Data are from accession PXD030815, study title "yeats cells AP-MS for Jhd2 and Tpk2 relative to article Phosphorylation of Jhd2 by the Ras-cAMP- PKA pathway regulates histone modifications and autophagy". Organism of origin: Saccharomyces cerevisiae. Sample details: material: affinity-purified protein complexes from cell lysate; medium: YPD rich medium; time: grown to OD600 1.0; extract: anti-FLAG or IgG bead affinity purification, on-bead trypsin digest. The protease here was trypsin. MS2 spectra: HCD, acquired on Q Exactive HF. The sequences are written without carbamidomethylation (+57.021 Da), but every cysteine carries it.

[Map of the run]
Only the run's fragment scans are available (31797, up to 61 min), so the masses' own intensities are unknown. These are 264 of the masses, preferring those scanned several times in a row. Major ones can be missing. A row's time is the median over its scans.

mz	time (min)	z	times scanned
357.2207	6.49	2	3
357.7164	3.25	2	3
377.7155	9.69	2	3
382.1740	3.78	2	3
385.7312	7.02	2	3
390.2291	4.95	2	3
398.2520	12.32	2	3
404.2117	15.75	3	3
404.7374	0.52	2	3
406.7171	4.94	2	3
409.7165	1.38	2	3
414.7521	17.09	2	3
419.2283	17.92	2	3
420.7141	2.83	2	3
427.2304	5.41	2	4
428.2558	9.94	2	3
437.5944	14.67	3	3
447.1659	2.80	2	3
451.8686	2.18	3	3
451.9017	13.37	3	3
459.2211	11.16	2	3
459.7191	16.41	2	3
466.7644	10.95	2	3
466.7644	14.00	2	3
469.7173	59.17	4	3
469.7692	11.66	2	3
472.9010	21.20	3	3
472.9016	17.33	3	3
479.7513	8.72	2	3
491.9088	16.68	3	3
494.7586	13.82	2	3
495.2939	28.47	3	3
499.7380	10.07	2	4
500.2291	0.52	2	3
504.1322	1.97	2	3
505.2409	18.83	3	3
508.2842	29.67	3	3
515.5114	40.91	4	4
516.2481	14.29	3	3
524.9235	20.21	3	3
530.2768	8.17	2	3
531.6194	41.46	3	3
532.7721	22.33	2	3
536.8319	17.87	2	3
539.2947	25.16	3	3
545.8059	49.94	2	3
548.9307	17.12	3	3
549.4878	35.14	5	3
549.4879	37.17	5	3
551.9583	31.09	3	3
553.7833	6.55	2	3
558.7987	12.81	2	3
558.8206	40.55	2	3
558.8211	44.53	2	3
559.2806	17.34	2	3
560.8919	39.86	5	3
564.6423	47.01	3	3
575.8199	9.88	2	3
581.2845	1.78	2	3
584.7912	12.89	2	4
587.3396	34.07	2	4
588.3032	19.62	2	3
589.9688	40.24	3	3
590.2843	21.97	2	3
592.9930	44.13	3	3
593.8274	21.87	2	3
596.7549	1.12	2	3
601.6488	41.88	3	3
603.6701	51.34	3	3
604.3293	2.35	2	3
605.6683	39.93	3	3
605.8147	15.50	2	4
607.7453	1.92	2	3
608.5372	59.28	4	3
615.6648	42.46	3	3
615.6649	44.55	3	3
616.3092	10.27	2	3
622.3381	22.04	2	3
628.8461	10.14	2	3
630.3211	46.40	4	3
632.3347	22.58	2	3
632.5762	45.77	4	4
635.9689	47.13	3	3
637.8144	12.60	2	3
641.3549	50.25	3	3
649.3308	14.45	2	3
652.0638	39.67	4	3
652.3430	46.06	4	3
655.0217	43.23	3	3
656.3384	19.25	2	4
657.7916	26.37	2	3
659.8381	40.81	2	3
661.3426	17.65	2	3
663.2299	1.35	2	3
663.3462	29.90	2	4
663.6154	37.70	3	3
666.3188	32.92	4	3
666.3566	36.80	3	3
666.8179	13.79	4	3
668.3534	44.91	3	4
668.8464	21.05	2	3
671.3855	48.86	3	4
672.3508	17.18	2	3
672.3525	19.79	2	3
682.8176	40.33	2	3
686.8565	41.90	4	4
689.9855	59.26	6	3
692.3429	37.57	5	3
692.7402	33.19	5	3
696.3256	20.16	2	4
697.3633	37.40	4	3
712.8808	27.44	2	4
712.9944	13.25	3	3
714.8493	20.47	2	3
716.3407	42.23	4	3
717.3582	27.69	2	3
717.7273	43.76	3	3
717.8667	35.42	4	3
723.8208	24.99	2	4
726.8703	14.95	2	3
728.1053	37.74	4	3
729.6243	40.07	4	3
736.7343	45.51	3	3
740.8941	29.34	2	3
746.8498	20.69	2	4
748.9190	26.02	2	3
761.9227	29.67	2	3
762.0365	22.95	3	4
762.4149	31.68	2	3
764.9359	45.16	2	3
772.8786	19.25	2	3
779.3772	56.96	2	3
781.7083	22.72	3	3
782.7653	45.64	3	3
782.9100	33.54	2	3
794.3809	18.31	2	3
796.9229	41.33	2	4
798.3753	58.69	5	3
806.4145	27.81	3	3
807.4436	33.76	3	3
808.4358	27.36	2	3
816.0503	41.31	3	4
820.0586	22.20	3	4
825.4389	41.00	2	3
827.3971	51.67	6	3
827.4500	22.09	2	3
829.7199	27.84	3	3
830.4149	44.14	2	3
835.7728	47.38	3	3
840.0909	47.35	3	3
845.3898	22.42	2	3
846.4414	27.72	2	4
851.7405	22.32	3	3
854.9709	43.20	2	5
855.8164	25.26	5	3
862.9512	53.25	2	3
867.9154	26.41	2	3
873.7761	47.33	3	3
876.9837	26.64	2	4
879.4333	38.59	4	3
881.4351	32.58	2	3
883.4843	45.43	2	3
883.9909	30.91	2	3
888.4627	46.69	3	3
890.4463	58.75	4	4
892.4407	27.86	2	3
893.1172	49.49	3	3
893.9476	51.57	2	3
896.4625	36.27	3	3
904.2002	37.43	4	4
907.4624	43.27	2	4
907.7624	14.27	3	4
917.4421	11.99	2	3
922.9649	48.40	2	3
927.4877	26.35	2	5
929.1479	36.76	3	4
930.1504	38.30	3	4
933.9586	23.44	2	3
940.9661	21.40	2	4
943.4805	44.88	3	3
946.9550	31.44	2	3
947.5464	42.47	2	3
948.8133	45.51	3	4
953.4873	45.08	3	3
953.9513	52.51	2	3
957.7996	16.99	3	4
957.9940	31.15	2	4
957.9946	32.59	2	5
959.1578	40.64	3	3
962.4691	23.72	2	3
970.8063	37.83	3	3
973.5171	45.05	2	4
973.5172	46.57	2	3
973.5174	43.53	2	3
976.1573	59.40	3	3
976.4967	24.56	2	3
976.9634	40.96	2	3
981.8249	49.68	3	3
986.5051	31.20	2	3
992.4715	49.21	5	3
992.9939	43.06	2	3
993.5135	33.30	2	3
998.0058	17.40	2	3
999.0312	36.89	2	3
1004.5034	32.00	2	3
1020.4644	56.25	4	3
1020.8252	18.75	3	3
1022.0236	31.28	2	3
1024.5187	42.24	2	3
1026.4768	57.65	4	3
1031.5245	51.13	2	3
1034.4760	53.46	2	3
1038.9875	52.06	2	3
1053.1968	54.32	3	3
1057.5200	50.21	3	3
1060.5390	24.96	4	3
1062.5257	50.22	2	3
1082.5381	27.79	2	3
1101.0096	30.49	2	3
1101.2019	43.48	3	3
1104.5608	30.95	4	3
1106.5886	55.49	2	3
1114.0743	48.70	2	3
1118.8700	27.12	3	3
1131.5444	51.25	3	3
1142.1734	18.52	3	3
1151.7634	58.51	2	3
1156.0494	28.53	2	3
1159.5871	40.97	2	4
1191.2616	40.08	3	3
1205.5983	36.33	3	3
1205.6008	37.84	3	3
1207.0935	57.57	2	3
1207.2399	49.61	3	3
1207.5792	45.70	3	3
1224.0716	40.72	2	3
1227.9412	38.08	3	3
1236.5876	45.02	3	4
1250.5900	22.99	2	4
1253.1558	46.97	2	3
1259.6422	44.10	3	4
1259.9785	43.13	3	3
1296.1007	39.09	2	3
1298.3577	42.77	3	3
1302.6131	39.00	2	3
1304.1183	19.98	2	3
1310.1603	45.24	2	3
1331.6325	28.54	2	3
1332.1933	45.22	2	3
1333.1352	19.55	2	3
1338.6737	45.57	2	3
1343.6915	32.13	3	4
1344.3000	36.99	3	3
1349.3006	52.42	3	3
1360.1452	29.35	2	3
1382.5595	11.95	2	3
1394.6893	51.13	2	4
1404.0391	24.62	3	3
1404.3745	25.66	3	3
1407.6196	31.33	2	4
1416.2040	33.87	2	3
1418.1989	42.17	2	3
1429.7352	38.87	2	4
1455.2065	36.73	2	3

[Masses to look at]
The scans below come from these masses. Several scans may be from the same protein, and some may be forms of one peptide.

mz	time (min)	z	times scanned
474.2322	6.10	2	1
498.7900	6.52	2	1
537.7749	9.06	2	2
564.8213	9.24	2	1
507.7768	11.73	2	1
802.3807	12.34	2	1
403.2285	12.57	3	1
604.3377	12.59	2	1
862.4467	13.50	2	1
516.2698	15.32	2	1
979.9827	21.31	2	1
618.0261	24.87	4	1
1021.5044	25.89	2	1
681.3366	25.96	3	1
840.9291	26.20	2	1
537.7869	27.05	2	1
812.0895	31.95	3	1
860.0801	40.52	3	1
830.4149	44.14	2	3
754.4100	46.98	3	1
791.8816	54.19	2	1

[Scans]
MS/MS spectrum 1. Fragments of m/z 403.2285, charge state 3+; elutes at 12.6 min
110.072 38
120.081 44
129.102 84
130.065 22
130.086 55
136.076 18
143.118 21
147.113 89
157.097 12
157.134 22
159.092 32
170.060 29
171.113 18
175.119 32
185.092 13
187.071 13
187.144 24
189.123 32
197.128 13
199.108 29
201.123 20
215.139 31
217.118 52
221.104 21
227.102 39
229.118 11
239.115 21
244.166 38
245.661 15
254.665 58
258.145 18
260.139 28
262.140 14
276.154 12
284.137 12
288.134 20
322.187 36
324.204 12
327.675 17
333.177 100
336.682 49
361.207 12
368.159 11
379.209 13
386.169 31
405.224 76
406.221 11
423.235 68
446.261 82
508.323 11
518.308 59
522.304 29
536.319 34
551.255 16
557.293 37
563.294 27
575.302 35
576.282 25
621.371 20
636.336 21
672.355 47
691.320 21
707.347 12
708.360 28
Best candidate: AIHTIPEIGEK
Confidence in the match: very strong
Protein: Ribonucleoside-diphosphate reductase small chain 1 (RNR2, P09938)
Assignments:
- 147.113: y1
- 276.154: y2
- 333.177: y3
- 446.261: y4
- 575.302: y5
- 672.355: y6
- 336.682: y6 2+
- 322.187: b3
- 423.235: b4
- 536.319: b5
- 129.102: y1-H2O
- 130.086: y1-NH3
- 258.145: y2-H2O
- 557.293: y5-H2O
- 327.675: y6-H2O 2+
- 405.224: b4-H2O
- 518.308: b5-H2O
- 157.134: a2
- 508.323: a5
- 143.118: int. IG-CO
- 171.113: int. IG
- 187.071: int. GE
- 187.144: int. TI-CO
- 197.128: int. TI-H2O
- 199.108: int. PE-CO
- 215.139: int. TI
- 221.104: int. HT-H2O
- 227.102: int. PE
- 239.115: int. HT
- 110.072: H immonium

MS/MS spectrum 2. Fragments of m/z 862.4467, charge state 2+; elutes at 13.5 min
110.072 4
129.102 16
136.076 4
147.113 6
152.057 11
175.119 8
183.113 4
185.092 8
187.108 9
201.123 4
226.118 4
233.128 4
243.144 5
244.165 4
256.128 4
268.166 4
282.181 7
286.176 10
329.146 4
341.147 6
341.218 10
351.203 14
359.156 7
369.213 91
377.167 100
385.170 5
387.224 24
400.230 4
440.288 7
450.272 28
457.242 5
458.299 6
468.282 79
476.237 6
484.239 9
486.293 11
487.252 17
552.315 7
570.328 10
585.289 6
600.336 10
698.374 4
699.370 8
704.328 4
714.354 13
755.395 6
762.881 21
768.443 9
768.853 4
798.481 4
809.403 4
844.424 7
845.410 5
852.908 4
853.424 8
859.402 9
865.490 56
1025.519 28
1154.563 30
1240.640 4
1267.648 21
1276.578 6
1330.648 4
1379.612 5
Best candidate: VDNKLECPPPLTNAR
Confidence in the match: very strong
Protein: Lysine--tRNA ligase, cytoplasmic (KRS1, P15180)
Assignments:
- 175.119: y1
- 768.443: y7
- 865.490: y8
- 1025.519: y9
- 1154.563: y10
- 1267.648: y11
- 698.374: y12 2+
- 755.395: y13 2+
- 329.146: b3
- 457.242: b4
- 570.328: b5
- 699.370: b6
- 859.402: b7
- 552.315: b5-H2O
- 187.108: a2

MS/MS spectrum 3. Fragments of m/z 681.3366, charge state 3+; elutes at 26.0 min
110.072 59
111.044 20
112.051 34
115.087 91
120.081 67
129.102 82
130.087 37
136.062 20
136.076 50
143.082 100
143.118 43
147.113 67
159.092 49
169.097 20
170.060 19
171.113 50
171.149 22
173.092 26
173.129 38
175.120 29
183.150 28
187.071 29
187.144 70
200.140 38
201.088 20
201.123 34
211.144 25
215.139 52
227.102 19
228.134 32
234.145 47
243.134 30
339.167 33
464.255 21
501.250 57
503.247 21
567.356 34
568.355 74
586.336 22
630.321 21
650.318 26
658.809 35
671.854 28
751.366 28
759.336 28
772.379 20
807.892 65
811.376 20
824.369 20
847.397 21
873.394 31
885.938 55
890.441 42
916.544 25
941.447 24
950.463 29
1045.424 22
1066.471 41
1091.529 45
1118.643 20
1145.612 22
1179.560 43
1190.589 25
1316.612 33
Best candidate: AAEGVANLHLDEATGEMVSK
Confidence in the match: very strong
Protein: Lysine--tRNA ligase, cytoplasmic (KRS1, P15180)
Assignments:
- 147.113: y1
- 234.145: y2
- 464.255: y4
- 650.318: y6
- 751.366: y7
- 1066.471: y10
- 1179.560: y11
- 1316.612: y12
- 658.809: y12 2+
- 772.379: y14 2+
- 807.892: y15 2+
- 885.938: y17 2+
- 950.463: y18 2+
- 143.082: b2
- 129.102: y1-H2O
- 130.087: y1-NH3
- 941.447: y18-H2O 2+
- 115.087: a2
- 228.134: int. GVA
- 110.072: H immonium

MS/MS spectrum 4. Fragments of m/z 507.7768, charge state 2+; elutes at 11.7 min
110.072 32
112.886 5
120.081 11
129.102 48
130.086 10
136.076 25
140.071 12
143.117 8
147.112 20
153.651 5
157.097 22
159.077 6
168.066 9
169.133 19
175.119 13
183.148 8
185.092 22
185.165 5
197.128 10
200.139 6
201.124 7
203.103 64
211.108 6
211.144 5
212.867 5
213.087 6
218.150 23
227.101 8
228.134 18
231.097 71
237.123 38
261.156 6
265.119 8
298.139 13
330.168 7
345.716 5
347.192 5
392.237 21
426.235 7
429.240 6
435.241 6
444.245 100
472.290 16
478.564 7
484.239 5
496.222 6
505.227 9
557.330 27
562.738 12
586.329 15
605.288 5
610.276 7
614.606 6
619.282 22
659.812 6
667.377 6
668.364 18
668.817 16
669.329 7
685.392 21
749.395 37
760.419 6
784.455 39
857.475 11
Best candidate: TEVQIPEAK
Confidence in the match: very strong
Protein: Ribonucleoside-diphosphate reductase small chain 1 (RNR2, P09938)
Assignments:
- 147.112: y1
- 218.150: y2
- 347.192: y3
- 444.245: y4
- 557.330: y5
- 685.392: y6
- 784.455: y7
- 231.097: b2
- 330.168: b3
- 668.364: b6
- 129.102: y1-H2O
- 130.086: y1-NH3
- 200.139: y2-H2O
- 201.124: y2-NH3
- 426.235: y4-H2O
- 667.377: y6-H2O
- 213.087: b2-H2O
- 203.103: a2
- 183.148: int. IP-CO
- 211.144: int. IP
- 227.101: int. PE
- 228.134: int. VQ
- 298.139: int. PEA

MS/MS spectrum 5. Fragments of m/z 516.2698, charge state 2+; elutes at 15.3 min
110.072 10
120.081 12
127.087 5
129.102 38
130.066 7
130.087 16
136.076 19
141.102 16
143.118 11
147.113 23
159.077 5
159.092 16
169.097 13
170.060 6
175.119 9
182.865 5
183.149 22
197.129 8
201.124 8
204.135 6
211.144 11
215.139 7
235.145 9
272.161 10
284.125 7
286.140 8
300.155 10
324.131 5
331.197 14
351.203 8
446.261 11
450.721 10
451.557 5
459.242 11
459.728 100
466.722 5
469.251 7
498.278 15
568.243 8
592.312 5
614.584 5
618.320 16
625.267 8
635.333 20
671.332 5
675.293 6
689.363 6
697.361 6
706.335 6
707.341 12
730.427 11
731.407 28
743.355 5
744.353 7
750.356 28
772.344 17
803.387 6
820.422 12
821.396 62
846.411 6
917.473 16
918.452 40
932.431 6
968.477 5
Best candidate: LPADHFGFK
Confidence in the match: very strong
Protein: Lysine--tRNA ligase, cytoplasmic (KRS1, P15180)
Assignments:
- 147.113: y1
- 351.203: y3
- 498.278: y4
- 635.333: y5
- 750.356: y6
- 821.396: y7
- 918.452: y8
- 459.728: y8 2+
- 211.144: b2
- 129.102: y1-H2O
- 130.087: y1-NH3
- 803.387: y7-H2O
- 450.721: y8-H2O 2+
- 183.149: a2
- 141.102: int. PA-CO
- 169.097: int. PA
- 284.125: int. PAD
- 324.131: int. ADH
- 110.072: H immonium
- 120.081: F immonium

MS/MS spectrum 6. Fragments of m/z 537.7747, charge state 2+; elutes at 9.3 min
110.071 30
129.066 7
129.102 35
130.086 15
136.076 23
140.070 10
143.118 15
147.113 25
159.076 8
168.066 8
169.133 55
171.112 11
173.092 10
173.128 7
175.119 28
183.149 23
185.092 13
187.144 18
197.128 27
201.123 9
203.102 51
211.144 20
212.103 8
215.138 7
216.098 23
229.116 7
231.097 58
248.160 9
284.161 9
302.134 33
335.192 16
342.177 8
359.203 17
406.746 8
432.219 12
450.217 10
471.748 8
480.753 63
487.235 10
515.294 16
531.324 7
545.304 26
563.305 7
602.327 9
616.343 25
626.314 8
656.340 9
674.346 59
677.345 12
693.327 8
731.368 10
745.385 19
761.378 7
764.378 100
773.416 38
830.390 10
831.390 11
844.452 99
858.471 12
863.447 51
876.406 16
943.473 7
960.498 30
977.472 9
Best candidate: TEAVEIEQR
Confidence in the match: very strong
Protein: Ribonucleoside-diphosphate reductase small chain 1 (RNR2, P09938)
Assignments:
- 175.119: y1
- 432.219: y3
- 545.304: y4
- 674.346: y5
- 773.416: y6
- 844.452: y7
- 231.097: b2
- 302.134: b3
- 656.340: y5-H2O
- 203.102: a2

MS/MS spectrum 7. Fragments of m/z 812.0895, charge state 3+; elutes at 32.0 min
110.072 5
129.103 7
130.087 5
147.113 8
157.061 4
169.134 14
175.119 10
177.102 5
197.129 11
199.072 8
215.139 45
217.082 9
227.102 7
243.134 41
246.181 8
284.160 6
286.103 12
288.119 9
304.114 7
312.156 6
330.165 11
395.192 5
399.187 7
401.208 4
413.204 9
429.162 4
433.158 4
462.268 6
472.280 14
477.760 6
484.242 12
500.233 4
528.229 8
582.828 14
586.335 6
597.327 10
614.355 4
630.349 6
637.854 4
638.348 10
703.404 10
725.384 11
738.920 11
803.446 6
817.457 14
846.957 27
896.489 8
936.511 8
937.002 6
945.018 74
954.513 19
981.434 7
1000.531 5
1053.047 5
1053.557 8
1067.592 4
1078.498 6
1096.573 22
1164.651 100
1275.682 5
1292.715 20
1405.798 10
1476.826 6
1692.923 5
Best candidate: LESSEPVSEALQPIHNQLSTVR
Confidence in the match: very strong
Protein: Cu(2+) suppressing and bleomycin sensitive protein 1 (CUB1, Q08977)
Assignments:
- 175.119: y1
- 462.268: y4
- 703.404: y6
- 817.457: y7
- 954.513: y8
- 477.760: y8 2+
- 1067.592: y9
- 1164.651: y10
- 582.828: y10 2+
- 1292.715: y11
- 1405.798: y12
- 1476.826: y13
- 738.920: y13 2+
- 803.446: y14 2+
- 1692.923: y15
- 846.957: y15 2+
- 896.489: y16 2+
- 945.018: y17 2+
- 1053.047: y19 2+
- 1096.573: y20 2+
- 243.134: b2
- 330.165: b3
- 936.511: y8-H2O
- 1275.682: y11-NH3
- 637.854: y11-H2O 2+
- 638.348: y11-NH3 2+
- 1000.531: y18-H2O 2+
- 312.156: b3-H2O
- 399.187: b4-H2O
- 528.229: b5-H2O
- 215.139: a2
- 169.134: int. PV-CO
- 197.129: int. PV
- 199.072: int. ES-H2O
- 217.082: int. ES
- 227.102: int. EP
- 284.160: int. PVS
- 286.103: int. ESS-H2O
- 288.119: int. SEA
- 304.114: int. ESS
- 413.204: int. SEPV
- 433.158: int. ESSE
- 484.242: int. PVSEA
- 597.327: int. PVSEAL
- 110.072: H immonium
- 1053.557: y19 2+ M+1

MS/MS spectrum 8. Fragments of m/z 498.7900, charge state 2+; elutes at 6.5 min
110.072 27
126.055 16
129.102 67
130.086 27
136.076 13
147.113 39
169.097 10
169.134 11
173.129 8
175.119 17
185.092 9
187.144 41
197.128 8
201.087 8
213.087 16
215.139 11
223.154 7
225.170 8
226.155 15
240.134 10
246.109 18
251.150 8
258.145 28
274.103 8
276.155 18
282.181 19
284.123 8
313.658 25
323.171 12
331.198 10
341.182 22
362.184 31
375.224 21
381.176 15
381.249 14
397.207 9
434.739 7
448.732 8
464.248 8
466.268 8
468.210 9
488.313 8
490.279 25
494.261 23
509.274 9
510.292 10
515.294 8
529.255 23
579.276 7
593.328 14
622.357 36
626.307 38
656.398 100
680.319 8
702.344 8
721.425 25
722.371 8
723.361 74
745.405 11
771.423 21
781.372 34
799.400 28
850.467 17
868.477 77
Best candidate: KPDPAIVEK
Confidence in the match: very strong
Protein: Ribonucleoside-diphosphate reductase small chain 1 (RNR2, P09938)
Assignments:
- 147.113: y1
- 276.155: y2
- 375.224: y3
- 488.313: y4
- 656.398: y6
- 771.423: y7
- 868.477: y8
- 434.739: y8 2+
- 226.155: b2
- 341.182: b3
- 509.274: b5
- 622.357: b6
- 721.425: b7
- 850.467: b8
- 129.102: y1-H2O
- 130.086: y1-NH3
- 258.145: y2-H2O
- 323.171: b3-H2O
- 490.279: parent-NH3 2+
- 282.181: int. PAI
- 284.123: int. DPA
- 381.176: int. PDPA
- 381.249: int. PAIV
- 397.207: int. DPAI
- 494.261: int. PDPAI
- 510.292: int. PAIVE
- 593.328: int. PDPAIV

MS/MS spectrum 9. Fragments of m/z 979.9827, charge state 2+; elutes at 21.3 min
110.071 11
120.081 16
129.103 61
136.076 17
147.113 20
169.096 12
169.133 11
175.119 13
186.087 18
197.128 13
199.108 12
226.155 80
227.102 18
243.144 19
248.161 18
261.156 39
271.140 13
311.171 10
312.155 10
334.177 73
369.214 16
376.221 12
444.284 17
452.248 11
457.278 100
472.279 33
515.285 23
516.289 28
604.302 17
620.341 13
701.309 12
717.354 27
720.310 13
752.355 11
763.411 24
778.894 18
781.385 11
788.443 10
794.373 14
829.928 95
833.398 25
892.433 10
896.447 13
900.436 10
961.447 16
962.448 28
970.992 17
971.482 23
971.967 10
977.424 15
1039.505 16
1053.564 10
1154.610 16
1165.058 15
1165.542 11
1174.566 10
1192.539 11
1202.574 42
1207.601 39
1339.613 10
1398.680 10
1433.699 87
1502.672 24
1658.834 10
Best candidate: NADPKPEPVDEFYPVNK
Confidence in the match: very strong
Protein: Clustered mitochondria protein 1 (CLU1, Q03690)
Assignments:
- 147.113: y1
- 261.156: y2
- 457.278: y4
- 620.341: y5
- 896.447: y7
- 1207.601: y10
- 604.302: y10 2+
- 1433.699: y12
- 717.354: y12 2+
- 781.385: y13 2+
- 1658.834: y14
- 829.928: y14 2+
- 186.087: b2
- 752.355: b7
- 1192.539: b11
- 1339.613: b12
- 1502.672: b13
- 129.103: y1-H2O
- 243.144: y2-H2O
- 971.482: parent-NH3 2+
- 169.133: int. PV-CO
- 197.128: int. PV
- 199.108: int. PE-CO
- 226.155: int. PK
- 227.102: int. PE
- 311.171: int. PVN
- 312.155: int. PVD
- 452.248: int. PKPE
- 120.081: F immonium
- 136.076: Y immonium

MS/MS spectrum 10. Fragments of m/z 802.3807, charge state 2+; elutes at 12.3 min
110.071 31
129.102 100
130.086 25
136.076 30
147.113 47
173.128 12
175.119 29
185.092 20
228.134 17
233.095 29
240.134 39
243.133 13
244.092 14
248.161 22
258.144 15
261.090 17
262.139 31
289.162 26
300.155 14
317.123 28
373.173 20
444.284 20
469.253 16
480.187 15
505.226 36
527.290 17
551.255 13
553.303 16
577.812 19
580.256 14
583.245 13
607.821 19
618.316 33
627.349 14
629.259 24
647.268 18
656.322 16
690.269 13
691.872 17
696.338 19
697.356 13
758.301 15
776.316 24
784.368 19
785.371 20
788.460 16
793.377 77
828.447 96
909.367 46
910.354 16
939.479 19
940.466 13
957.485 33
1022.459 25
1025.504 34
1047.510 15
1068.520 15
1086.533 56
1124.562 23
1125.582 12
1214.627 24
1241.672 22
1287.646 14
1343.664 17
Best candidate: EMEKEEPLLNEDK
Confidence in the match: very strong
Protein: Ribonucleoside-diphosphate reductase small chain 1 (RNR2, P09938)
Assignments:
- 147.113: y1
- 262.139: y2
- 505.226: y4
- 618.316: y5
- 828.447: y7
- 957.485: y8
- 1086.533: y9
- 1214.627: y10
- 607.821: y10 2+
- 1343.664: y11
- 261.090: b2
- 647.268: b5
- 776.316: b6
- 129.102: y1-H2O
- 130.086: y1-NH3
- 373.173: y3-H2O
- 939.479: y8-H2O
- 940.466: y8-NH3
- 1068.520: y9-H2O
- 629.259: b5-H2O
- 758.301: b6-H2O
- 233.095: a2
- 793.377: parent-H2O 2+
- 228.134: int. LN
- 240.134: int. EK-H2O
- 244.092: int. NE
- 258.144: int. EK

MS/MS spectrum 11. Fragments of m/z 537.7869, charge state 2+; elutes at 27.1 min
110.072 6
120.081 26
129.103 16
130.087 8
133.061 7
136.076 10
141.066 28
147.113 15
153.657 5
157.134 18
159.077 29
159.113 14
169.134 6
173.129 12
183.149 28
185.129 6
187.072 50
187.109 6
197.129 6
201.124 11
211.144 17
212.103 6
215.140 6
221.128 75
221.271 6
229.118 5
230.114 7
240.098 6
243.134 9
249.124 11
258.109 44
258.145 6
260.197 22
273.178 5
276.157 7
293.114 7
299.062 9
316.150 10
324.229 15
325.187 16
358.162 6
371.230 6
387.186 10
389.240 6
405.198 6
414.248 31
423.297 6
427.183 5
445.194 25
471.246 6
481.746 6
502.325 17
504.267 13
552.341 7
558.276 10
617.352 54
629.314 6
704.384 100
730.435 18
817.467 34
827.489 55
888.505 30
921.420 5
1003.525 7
Best candidate: ADALSDLEIK
Confidence in the match: very strong
Protein: Ribonucleoside-diphosphate reductase small chain 1 (RNR2, P09938)
Assignments:
- 147.113: y1
- 260.197: y2
- 389.240: y3
- 502.325: y4
- 617.352: y5
- 704.384: y6
- 817.467: y7
- 888.505: y8
- 1003.525: y9
- 187.072: b2
- 258.109: b3
- 129.103: y1-H2O
- 130.087: y1-NH3
- 371.230: y3-H2O
- 240.098: b3-H2O
- 159.077: a2
- 230.114: a3
- 157.134: int. AL-CO
- 173.129: int. LS-CO
- 185.129: int. AL
- 201.124: int. LS
- 215.140: int. LE-CO
- 229.118: int. DL
- 243.134: int. LE
- 316.150: int. LSD
- 358.162: int. DLE
- 387.186: int. DALS
- 445.194: int. SDLE
- 471.246: int. DLEI

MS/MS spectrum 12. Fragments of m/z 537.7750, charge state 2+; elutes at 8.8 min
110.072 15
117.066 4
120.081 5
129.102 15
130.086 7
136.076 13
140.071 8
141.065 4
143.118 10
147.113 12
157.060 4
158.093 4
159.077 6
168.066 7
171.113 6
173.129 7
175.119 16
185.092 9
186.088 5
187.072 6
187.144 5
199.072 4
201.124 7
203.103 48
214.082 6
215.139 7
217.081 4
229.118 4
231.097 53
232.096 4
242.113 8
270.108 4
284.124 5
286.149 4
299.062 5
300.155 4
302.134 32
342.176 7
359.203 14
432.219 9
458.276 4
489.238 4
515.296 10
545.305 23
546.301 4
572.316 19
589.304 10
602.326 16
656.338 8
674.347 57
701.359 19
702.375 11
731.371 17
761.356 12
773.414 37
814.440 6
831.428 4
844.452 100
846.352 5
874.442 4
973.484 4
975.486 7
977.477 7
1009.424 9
Same precursor as scan 6. Shared peaks include that scan's b2, b3, y1, y3, y4, y5, y6 and y7.
Best candidate: TEAVEIEQR
Confidence in the match: very strong
Protein: Ribonucleoside-diphosphate reductase small chain 1 (RNR2, P09938)
Assignments:
- 175.119: y1
- 432.219: y3
- 545.305: y4
- 674.347: y5
- 773.414: y6
- 844.452: y7
- 231.097: b2
- 302.134: b3
- 158.093: y1-NH3
- 286.149: y2-NH3
- 656.338: y5-H2O
- 284.124: b3-H2O
- 203.103: a2
- 143.118: int. AV-CO
- 171.113: int. AV
- 201.124: int. VE-CO
- 229.118: int. VE
- 300.155: int. EAV

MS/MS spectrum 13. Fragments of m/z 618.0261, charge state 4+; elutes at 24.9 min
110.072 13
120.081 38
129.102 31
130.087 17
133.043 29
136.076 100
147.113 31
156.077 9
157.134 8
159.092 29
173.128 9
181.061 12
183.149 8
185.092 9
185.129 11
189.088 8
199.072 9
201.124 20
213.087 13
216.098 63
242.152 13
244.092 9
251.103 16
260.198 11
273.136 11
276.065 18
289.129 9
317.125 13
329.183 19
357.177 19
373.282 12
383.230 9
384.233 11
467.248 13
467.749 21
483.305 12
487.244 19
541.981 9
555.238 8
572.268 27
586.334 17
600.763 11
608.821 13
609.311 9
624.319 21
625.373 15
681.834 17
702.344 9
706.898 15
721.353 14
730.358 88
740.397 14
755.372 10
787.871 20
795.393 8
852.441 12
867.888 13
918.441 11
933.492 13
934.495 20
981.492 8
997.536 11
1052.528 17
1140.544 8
Best candidate: SQLQDYCDPDSYEKDHDLLK
Confidence in the match: very strong
Protein: Lysine--tRNA ligase, cytoplasmic (KRS1, P15180)
Assignments:
- 147.113: y1
- 260.198: y2
- 373.282: y3
- 625.373: y5
- 740.397: y6
- 997.536: y8
- 624.319: y10 2+
- 681.834: y11 2+
- 730.358: y12 2+
- 487.244: y12 3+
- 787.871: y13 2+
- 867.888: y14 2+
- 216.098: b2
- 329.183: b3
- 572.268: b5
- 129.102: y1-H2O
- 130.087: y1-NH3
- 721.353: y12-H2O 2+
- 199.072: b2-NH3
- 555.238: b5-NH3
- 185.092: int. DP-CO
- 213.087: int. DP
- 242.152: int. QL
- 244.092: int. QD
- 251.103: int. SY
- 276.065: int. CD
- 357.177: int. LQD
- 110.072: H immonium
- 133.043: C(cam) immonium
- 136.076: Y immonium

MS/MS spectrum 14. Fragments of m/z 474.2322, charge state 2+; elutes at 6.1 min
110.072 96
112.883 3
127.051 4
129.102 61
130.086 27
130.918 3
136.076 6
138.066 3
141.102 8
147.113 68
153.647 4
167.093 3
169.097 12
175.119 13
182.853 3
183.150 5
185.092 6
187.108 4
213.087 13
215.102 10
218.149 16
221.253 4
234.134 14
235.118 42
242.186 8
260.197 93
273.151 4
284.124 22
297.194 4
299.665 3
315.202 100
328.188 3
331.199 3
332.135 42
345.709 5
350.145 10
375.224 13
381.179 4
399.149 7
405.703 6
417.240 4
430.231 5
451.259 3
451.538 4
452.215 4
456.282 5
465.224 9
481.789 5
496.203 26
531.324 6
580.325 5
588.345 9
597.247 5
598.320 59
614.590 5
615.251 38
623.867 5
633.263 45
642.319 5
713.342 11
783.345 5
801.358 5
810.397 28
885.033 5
Best candidate: HPDPADPAK
Confidence in the match: very strong
Protein: Lysine--tRNA ligase, cytoplasmic (KRS1, P15180)
Assignments:
- 147.113: y1
- 218.149: y2
- 315.202: y3
- 430.231: y4
- 598.320: y6
- 299.665: y6 2+
- 713.342: y7
- 810.397: y8
- 405.703: y8 2+
- 235.118: b2
- 350.145: b3
- 633.263: b6
- 801.358: b8
- 129.102: y1-H2O
- 130.086: y1-NH3
- 297.194: y3-H2O
- 332.135: b3-H2O
- 615.251: b6-H2O
- 783.345: b8-H2O
- 465.224: parent-H2O 2+
- 141.102: int. PA-CO
- 169.097: int. PA
- 185.092: int. PD-CO
- 213.087: int. PD
- 284.124: int. DPA
- 381.179: int. PDPA
- 399.149: int. DPAD
- 452.215: int. PADPA
- 496.203: int. PDPAD
- 110.072: H immonium

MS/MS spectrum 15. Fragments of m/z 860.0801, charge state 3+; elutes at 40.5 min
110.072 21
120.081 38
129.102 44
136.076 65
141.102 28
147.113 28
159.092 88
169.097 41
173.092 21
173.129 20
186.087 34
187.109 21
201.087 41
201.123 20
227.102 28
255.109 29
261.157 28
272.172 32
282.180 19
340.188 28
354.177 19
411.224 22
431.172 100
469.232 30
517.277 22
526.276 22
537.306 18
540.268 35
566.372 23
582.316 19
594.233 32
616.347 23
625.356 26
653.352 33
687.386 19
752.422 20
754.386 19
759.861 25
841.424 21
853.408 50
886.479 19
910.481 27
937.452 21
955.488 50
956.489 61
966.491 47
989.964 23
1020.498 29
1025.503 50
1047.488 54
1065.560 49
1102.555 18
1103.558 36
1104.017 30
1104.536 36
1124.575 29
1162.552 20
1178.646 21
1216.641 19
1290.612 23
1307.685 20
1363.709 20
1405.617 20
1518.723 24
Best candidate: GQSVLN(deam)GLLDDCHDLVNDLSHQK
Confidence in the match: strong
Protein: Cu(2+) suppressing and bleomycin sensitive protein 1 (CUB1, Q08977)
Assignments:
- 147.113: y1
- 841.424: y7
- 989.964: y17 2+
- 1047.488: y18 2+
- 1104.017: y19 2+
- 186.087: b2
- 129.102: y1-H2O
- 255.109: b3-H2O
- 354.177: b4-H2O
- 110.072: H immonium

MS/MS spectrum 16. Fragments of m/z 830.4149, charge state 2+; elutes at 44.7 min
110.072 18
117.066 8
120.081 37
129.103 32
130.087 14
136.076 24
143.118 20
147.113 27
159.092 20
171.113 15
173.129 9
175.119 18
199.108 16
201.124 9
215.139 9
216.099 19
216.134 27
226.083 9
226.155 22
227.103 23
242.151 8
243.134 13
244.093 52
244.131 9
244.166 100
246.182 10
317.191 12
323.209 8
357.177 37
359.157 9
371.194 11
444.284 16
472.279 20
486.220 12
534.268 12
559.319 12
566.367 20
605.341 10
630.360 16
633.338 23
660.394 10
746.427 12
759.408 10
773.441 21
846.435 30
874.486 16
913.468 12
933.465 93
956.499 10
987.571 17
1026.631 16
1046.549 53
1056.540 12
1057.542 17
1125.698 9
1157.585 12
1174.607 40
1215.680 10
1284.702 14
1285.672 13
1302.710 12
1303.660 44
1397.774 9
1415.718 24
Best candidate: NELEQLSSEALEAAR
Confidence in the match: very strong
Protein: Large ribosomal subunit protein uL16 (RPL10, P41805)
Assignments:
- 175.119: y1
- 317.191: y3
- 559.319: y5
- 630.360: y6
- 846.435: y8
- 933.465: y9
- 1046.549: y10
- 1174.607: y11
- 1303.660: y12
- 244.093: b2
- 357.177: b3
- 486.220: b4
- 1157.585: y11-NH3
- 226.083: b2-H2O
- 216.099: a2
- 371.194: int. LEQ

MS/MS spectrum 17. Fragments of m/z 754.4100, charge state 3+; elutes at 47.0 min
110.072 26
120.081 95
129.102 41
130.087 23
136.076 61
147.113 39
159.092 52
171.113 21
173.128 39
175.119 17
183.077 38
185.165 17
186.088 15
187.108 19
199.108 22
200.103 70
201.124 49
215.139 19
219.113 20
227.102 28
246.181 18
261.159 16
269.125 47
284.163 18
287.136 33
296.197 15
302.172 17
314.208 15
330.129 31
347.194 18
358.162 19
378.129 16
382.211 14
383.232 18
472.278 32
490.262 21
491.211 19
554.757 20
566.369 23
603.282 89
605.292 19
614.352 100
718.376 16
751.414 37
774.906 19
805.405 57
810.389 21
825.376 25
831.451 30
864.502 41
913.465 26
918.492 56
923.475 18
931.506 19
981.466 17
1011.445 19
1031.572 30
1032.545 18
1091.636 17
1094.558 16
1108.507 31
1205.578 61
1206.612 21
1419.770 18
Best candidate: AQSITVLEDVNNILHPAVAEK
Confidence in the match: very strong
Protein: Clustered mitochondria protein 1 (CLU1, Q03690)
Assignments:
- 147.113: y1
- 347.194: y3
- 614.352: y6
- 751.414: y7
- 864.502: y8
- 1091.636: y10
- 1419.770: y13
- 774.906: y14 2+
- 831.451: y15 2+
- 931.506: y17 2+
- 1031.572: y19 2+
- 200.103: b2
- 287.136: b3
- 129.102: y1-H2O
- 130.087: y1-NH3
- 183.077: b2-NH3
- 269.125: b3-H2O
- 382.211: b4-H2O
- 284.163: int. SIT-H2O
- 296.197: int. ITV-H2O
- 302.172: int. SIT
- 314.208: int. ITV
- 358.162: int. LED
- 110.072: H immonium

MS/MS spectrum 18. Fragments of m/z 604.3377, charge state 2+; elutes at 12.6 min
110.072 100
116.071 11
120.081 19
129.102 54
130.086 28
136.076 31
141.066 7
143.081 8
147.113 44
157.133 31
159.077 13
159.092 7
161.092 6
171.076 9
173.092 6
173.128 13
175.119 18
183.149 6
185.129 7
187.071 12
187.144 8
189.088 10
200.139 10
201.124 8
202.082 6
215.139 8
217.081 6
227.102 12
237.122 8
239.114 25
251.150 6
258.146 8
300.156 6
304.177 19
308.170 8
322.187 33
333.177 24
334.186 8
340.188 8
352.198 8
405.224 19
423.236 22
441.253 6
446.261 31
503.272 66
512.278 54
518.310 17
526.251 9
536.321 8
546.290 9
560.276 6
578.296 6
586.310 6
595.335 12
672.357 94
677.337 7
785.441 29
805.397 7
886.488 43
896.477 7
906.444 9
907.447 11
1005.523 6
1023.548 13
Same neutral mass as scan 1, in a different charge state and at about the same time. Recurring here: that scan's b3, b4, b5, y1, y3, y4 and y6.
Best candidate: AIHTIPEIGEK
Confidence in the match: very strong
Protein: Ribonucleoside-diphosphate reductase small chain 1 (RNR2, P09938)
Assignments:
- 147.113: y1
- 333.177: y3
- 446.261: y4
- 672.357: y6
- 785.441: y7
- 886.488: y8
- 1023.548: y9
- 512.278: y9 2+
- 185.129: b2
- 322.187: b3
- 423.236: b4
- 536.321: b5
- 129.102: y1-H2O
- 130.086: y1-NH3
- 258.146: y2-H2O
- 503.272: y9-H2O 2+
- 304.177: b3-H2O
- 405.224: b4-H2O
- 518.310: b5-H2O
- 157.133: a2
- 595.335: parent-H2O 2+
- 159.077: int. GE-CO
- 187.071: int. GE
- 187.144: int. TI-CO
- 215.139: int. TI
- 227.102: int. PE
- 239.114: int. HT
- 251.150: int. IH
- 300.156: int. EIG
- 334.186: int. IHT-H2O
- 340.188: int. IPE
- 352.198: int. IHT
- 526.251: int. PEIGE
- 110.072: H immonium

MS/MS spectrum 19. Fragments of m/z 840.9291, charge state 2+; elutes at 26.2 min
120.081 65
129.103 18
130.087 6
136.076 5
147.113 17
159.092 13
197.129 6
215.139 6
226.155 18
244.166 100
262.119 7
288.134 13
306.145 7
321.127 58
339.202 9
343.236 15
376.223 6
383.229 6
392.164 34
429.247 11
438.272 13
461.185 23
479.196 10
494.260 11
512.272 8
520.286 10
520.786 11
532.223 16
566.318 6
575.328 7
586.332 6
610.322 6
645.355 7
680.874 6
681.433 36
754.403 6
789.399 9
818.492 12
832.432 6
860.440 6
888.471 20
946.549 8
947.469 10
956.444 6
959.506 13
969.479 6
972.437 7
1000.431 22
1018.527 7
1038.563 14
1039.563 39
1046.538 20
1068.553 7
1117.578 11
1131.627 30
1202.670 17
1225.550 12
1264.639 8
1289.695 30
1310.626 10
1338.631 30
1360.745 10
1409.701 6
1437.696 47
Best candidate: (ac)-MFASAGQQHPQIVPK
Confidence in the match: very strong
Protein: Cu(2+) suppressing and bleomycin sensitive protein 1 (CUB1, Q08977)
Assignments:
- 147.113: y1
- 244.166: y2
- 343.236: y3
- 681.433: y6
- 818.492: y7
- 946.549: y8
- 1131.627: y10
- 566.318: y10 2+
- 1202.670: y11
- 1289.695: y12
- 645.355: y12 2+
- 1360.745: y13
- 680.874: y13 2+
- 754.403: y14 2+
- 321.127: b2
- 392.164: b3
- 479.196: b4
- 1000.431: b9
- 1225.550: b11
- 1338.631: b12
- 1437.696: b13
- 129.103: y1-H2O
- 130.087: y1-NH3
- 226.155: y2-H2O
- 461.185: b4-H2O
- 532.223: b5-H2O
- 972.437: a9
- 1310.626: a12
- 1409.701: a13
- 197.129: int. VP
- 288.134: int. FAS-H2O
- 306.145: int. FAS
- 339.202: int. PQI
- 438.272: int. PQIV
- 120.081: F immonium

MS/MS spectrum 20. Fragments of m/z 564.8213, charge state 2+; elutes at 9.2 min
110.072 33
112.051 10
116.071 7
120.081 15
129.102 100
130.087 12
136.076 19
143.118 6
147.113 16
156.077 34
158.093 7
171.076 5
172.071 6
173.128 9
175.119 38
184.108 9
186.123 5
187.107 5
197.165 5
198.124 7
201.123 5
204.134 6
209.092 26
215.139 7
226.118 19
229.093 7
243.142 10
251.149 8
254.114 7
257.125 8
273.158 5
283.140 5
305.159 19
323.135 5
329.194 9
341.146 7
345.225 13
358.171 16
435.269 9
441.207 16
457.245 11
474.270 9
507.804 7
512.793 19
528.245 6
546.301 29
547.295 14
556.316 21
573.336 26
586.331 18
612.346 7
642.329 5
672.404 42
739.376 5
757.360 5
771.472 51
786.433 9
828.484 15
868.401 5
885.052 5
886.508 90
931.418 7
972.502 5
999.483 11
Best candidate: NKDVVVEGLR
Confidence in the match: very strong
Protein: Large ribosomal subunit protein uL16 (RPL10, P41805)
Assignments:
- 175.119: y1
- 345.225: y3
- 474.270: y4
- 573.336: y5
- 672.404: y6
- 771.472: y7
- 886.508: y8
- 507.804: y9 2+
- 243.142: b2
- 358.171: b3
- 457.245: b4
- 556.316: b5
- 158.093: y1-NH3
- 226.118: b2-NH3
- 341.146: b3-NH3

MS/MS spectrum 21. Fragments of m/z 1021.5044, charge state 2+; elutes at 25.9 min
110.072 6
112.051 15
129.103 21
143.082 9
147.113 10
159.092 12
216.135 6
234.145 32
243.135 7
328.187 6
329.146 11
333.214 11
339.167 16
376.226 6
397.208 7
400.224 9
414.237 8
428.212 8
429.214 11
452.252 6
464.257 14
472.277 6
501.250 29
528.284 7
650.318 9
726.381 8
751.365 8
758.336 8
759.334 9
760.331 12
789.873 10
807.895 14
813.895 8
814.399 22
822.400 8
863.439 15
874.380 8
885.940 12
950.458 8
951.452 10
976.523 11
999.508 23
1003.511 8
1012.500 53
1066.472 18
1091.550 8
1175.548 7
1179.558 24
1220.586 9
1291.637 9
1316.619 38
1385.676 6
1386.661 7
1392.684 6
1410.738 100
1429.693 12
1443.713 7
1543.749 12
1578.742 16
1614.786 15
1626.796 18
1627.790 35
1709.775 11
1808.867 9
The same neutral mass as scan 3, at another charge and at about the same time. The peaks in common include scan 3's y6, y7, y10, y11, y12, y15 2+, y17 2+ and y18 2+.
Best candidate: AAEGVANLHLDEATGEMVSK
Confidence in the match: strong
Protein: Lysine--tRNA ligase, cytoplasmic (KRS1, P15180)
Assignments:
- 147.113: y1
- 234.145: y2
- 333.214: y3
- 464.257: y4
- 650.318: y6
- 751.365: y7
- 822.400: y8
- 951.452: y9
- 1066.472: y10
- 1179.558: y11
- 1316.619: y12
- 1429.693: y13
- 1543.749: y14
- 1614.786: y15
- 807.895: y15 2+
- 885.940: y17 2+
- 950.458: y18 2+
- 143.082: b2
- 329.146: b4
- 428.212: b5
- 726.381: b8
- 863.439: b9
- 976.523: b10
- 1091.550: b11
- 1220.586: b12
- 1291.637: b13
- 1392.684: b14
- 1578.742: b16
- 789.873: b16 2+
- 1709.775: b17
- 1808.867: b18
- 129.103: y1-H2O
- 216.135: y2-H2O
- 1012.500: parent-H2O 2+
- 110.072: H immonium

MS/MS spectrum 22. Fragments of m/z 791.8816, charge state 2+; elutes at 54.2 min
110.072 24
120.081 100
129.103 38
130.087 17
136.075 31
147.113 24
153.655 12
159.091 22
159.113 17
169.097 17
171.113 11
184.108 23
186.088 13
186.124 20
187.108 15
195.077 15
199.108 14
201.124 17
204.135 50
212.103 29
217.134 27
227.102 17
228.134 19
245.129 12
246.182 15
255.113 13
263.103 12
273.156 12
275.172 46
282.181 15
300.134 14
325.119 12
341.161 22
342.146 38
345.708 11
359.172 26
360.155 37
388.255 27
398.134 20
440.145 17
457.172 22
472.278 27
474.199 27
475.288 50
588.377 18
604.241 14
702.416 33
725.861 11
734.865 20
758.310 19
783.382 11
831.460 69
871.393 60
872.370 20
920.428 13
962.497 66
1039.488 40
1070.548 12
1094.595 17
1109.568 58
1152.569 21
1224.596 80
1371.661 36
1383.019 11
Best candidate: NPFDFMENISLAGK
Confidence in the match: very strong
Protein: Ribonucleoside-diphosphate reductase small chain 1 (RNR2, P09938)
Assignments:
- 147.113: y1
- 204.135: y2
- 275.172: y3
- 388.255: y4
- 475.288: y5
- 588.377: y6
- 702.416: y7
- 831.460: y8
- 962.497: y9
- 1109.568: y10
- 1224.596: y11
- 1371.661: y12
- 734.865: y13 2+
- 212.103: b2
- 359.172: b3
- 474.199: b4
- 129.103: y1-H2O
- 130.087: y1-NH3
- 186.124: y2-H2O
- 187.108: y2-NH3
- 725.861: y13-H2O 2+
- 195.077: b2-NH3
- 341.161: b3-H2O
- 342.146: b3-NH3
- 457.172: b4-NH3
- 604.241: b5-NH3
- 184.108: a2
- 201.124: int. IS
- 217.134: int. PF-CO
- 228.134: int. NI
- 245.129: int. PF
- 263.103: int. FD
- 360.155: int. PFD
- 120.081: F immonium

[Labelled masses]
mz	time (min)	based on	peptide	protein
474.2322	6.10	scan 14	HPDPADPAK	KRS1
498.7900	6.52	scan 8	KPDPAIVEK	RNR2
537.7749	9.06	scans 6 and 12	TEAVEIEQR	RNR2
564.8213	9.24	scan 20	NKDVVVEGLR	RPL10
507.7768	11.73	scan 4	TEVQIPEAK	RNR2
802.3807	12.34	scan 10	EMEKEEPLLNEDK	RNR2
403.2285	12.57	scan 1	AIHTIPEIGEK	RNR2
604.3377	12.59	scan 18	AIHTIPEIGEK	RNR2
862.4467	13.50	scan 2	VDNKLECPPPLTNAR	KRS1
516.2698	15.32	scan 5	LPADHFGFK	KRS1
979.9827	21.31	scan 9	NADPKPEPVDEFYPVNK	CLU1
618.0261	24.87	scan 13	SQLQDYCDPDSYEKDHDLLK	KRS1
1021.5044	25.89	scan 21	AAEGVANLHLDEATGEMVSK	KRS1
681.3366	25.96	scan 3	AAEGVANLHLDEATGEMVSK	KRS1
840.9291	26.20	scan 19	(ac)-MFASAGQQHPQIVPK	CUB1
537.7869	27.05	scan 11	ADALSDLEIK	RNR2
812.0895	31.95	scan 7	LESSEPVSEALQPIHNQLSTVR	CUB1
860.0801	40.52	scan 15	GQSVLN(deam)GLLDDCHDLVNDLSHQK	CUB1
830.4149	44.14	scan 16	NELEQLSSEALEAAR	RPL10
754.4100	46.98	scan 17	AQSITVLEDVNNILHPAVAEK	CLU1
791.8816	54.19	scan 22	NPFDFMENISLAGK	RNR2

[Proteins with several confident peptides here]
- Scans 1, 4, 6, 8, 10, 11, 12, 18 and 22: 7 peptides of Ribonucleoside-diphosphate reductase small chain 1 (RNR2, P09938). These scans cover residues 11-20, 71-83, 158-166, 203-213, 290-298, 301-309 and 352-365 of its 399 residues.
- Scans 2, 3, 5, 13, 14 and 21: 5 peptides of Lysine--tRNA ligase, cytoplasmic (KRS1, P15180). These scans cover residues 10-29, 156-175, 216-224, 377-385 and 432-446 of its 591 residues.
- Scans 7, 15 and 19: 3 peptides of Cu(2+) suppressing and bleomycin sensitive protein 1 (CUB1, Q08977). These scans cover residues 1-15, 313-335 and 422-443 of its 551 residues.
- Scans 9 and 17: 2 peptides of Clustered mitochondria protein 1 (CLU1, Q03690). These scans cover residues 854-870 and 1002-1022 of its 1277 residues.
- Scans 16 and 20: 2 peptides of Large ribosomal subunit protein uL16 (RPL10, P41805). These scans cover residues 55-69 and 144-153 of its 221 residues.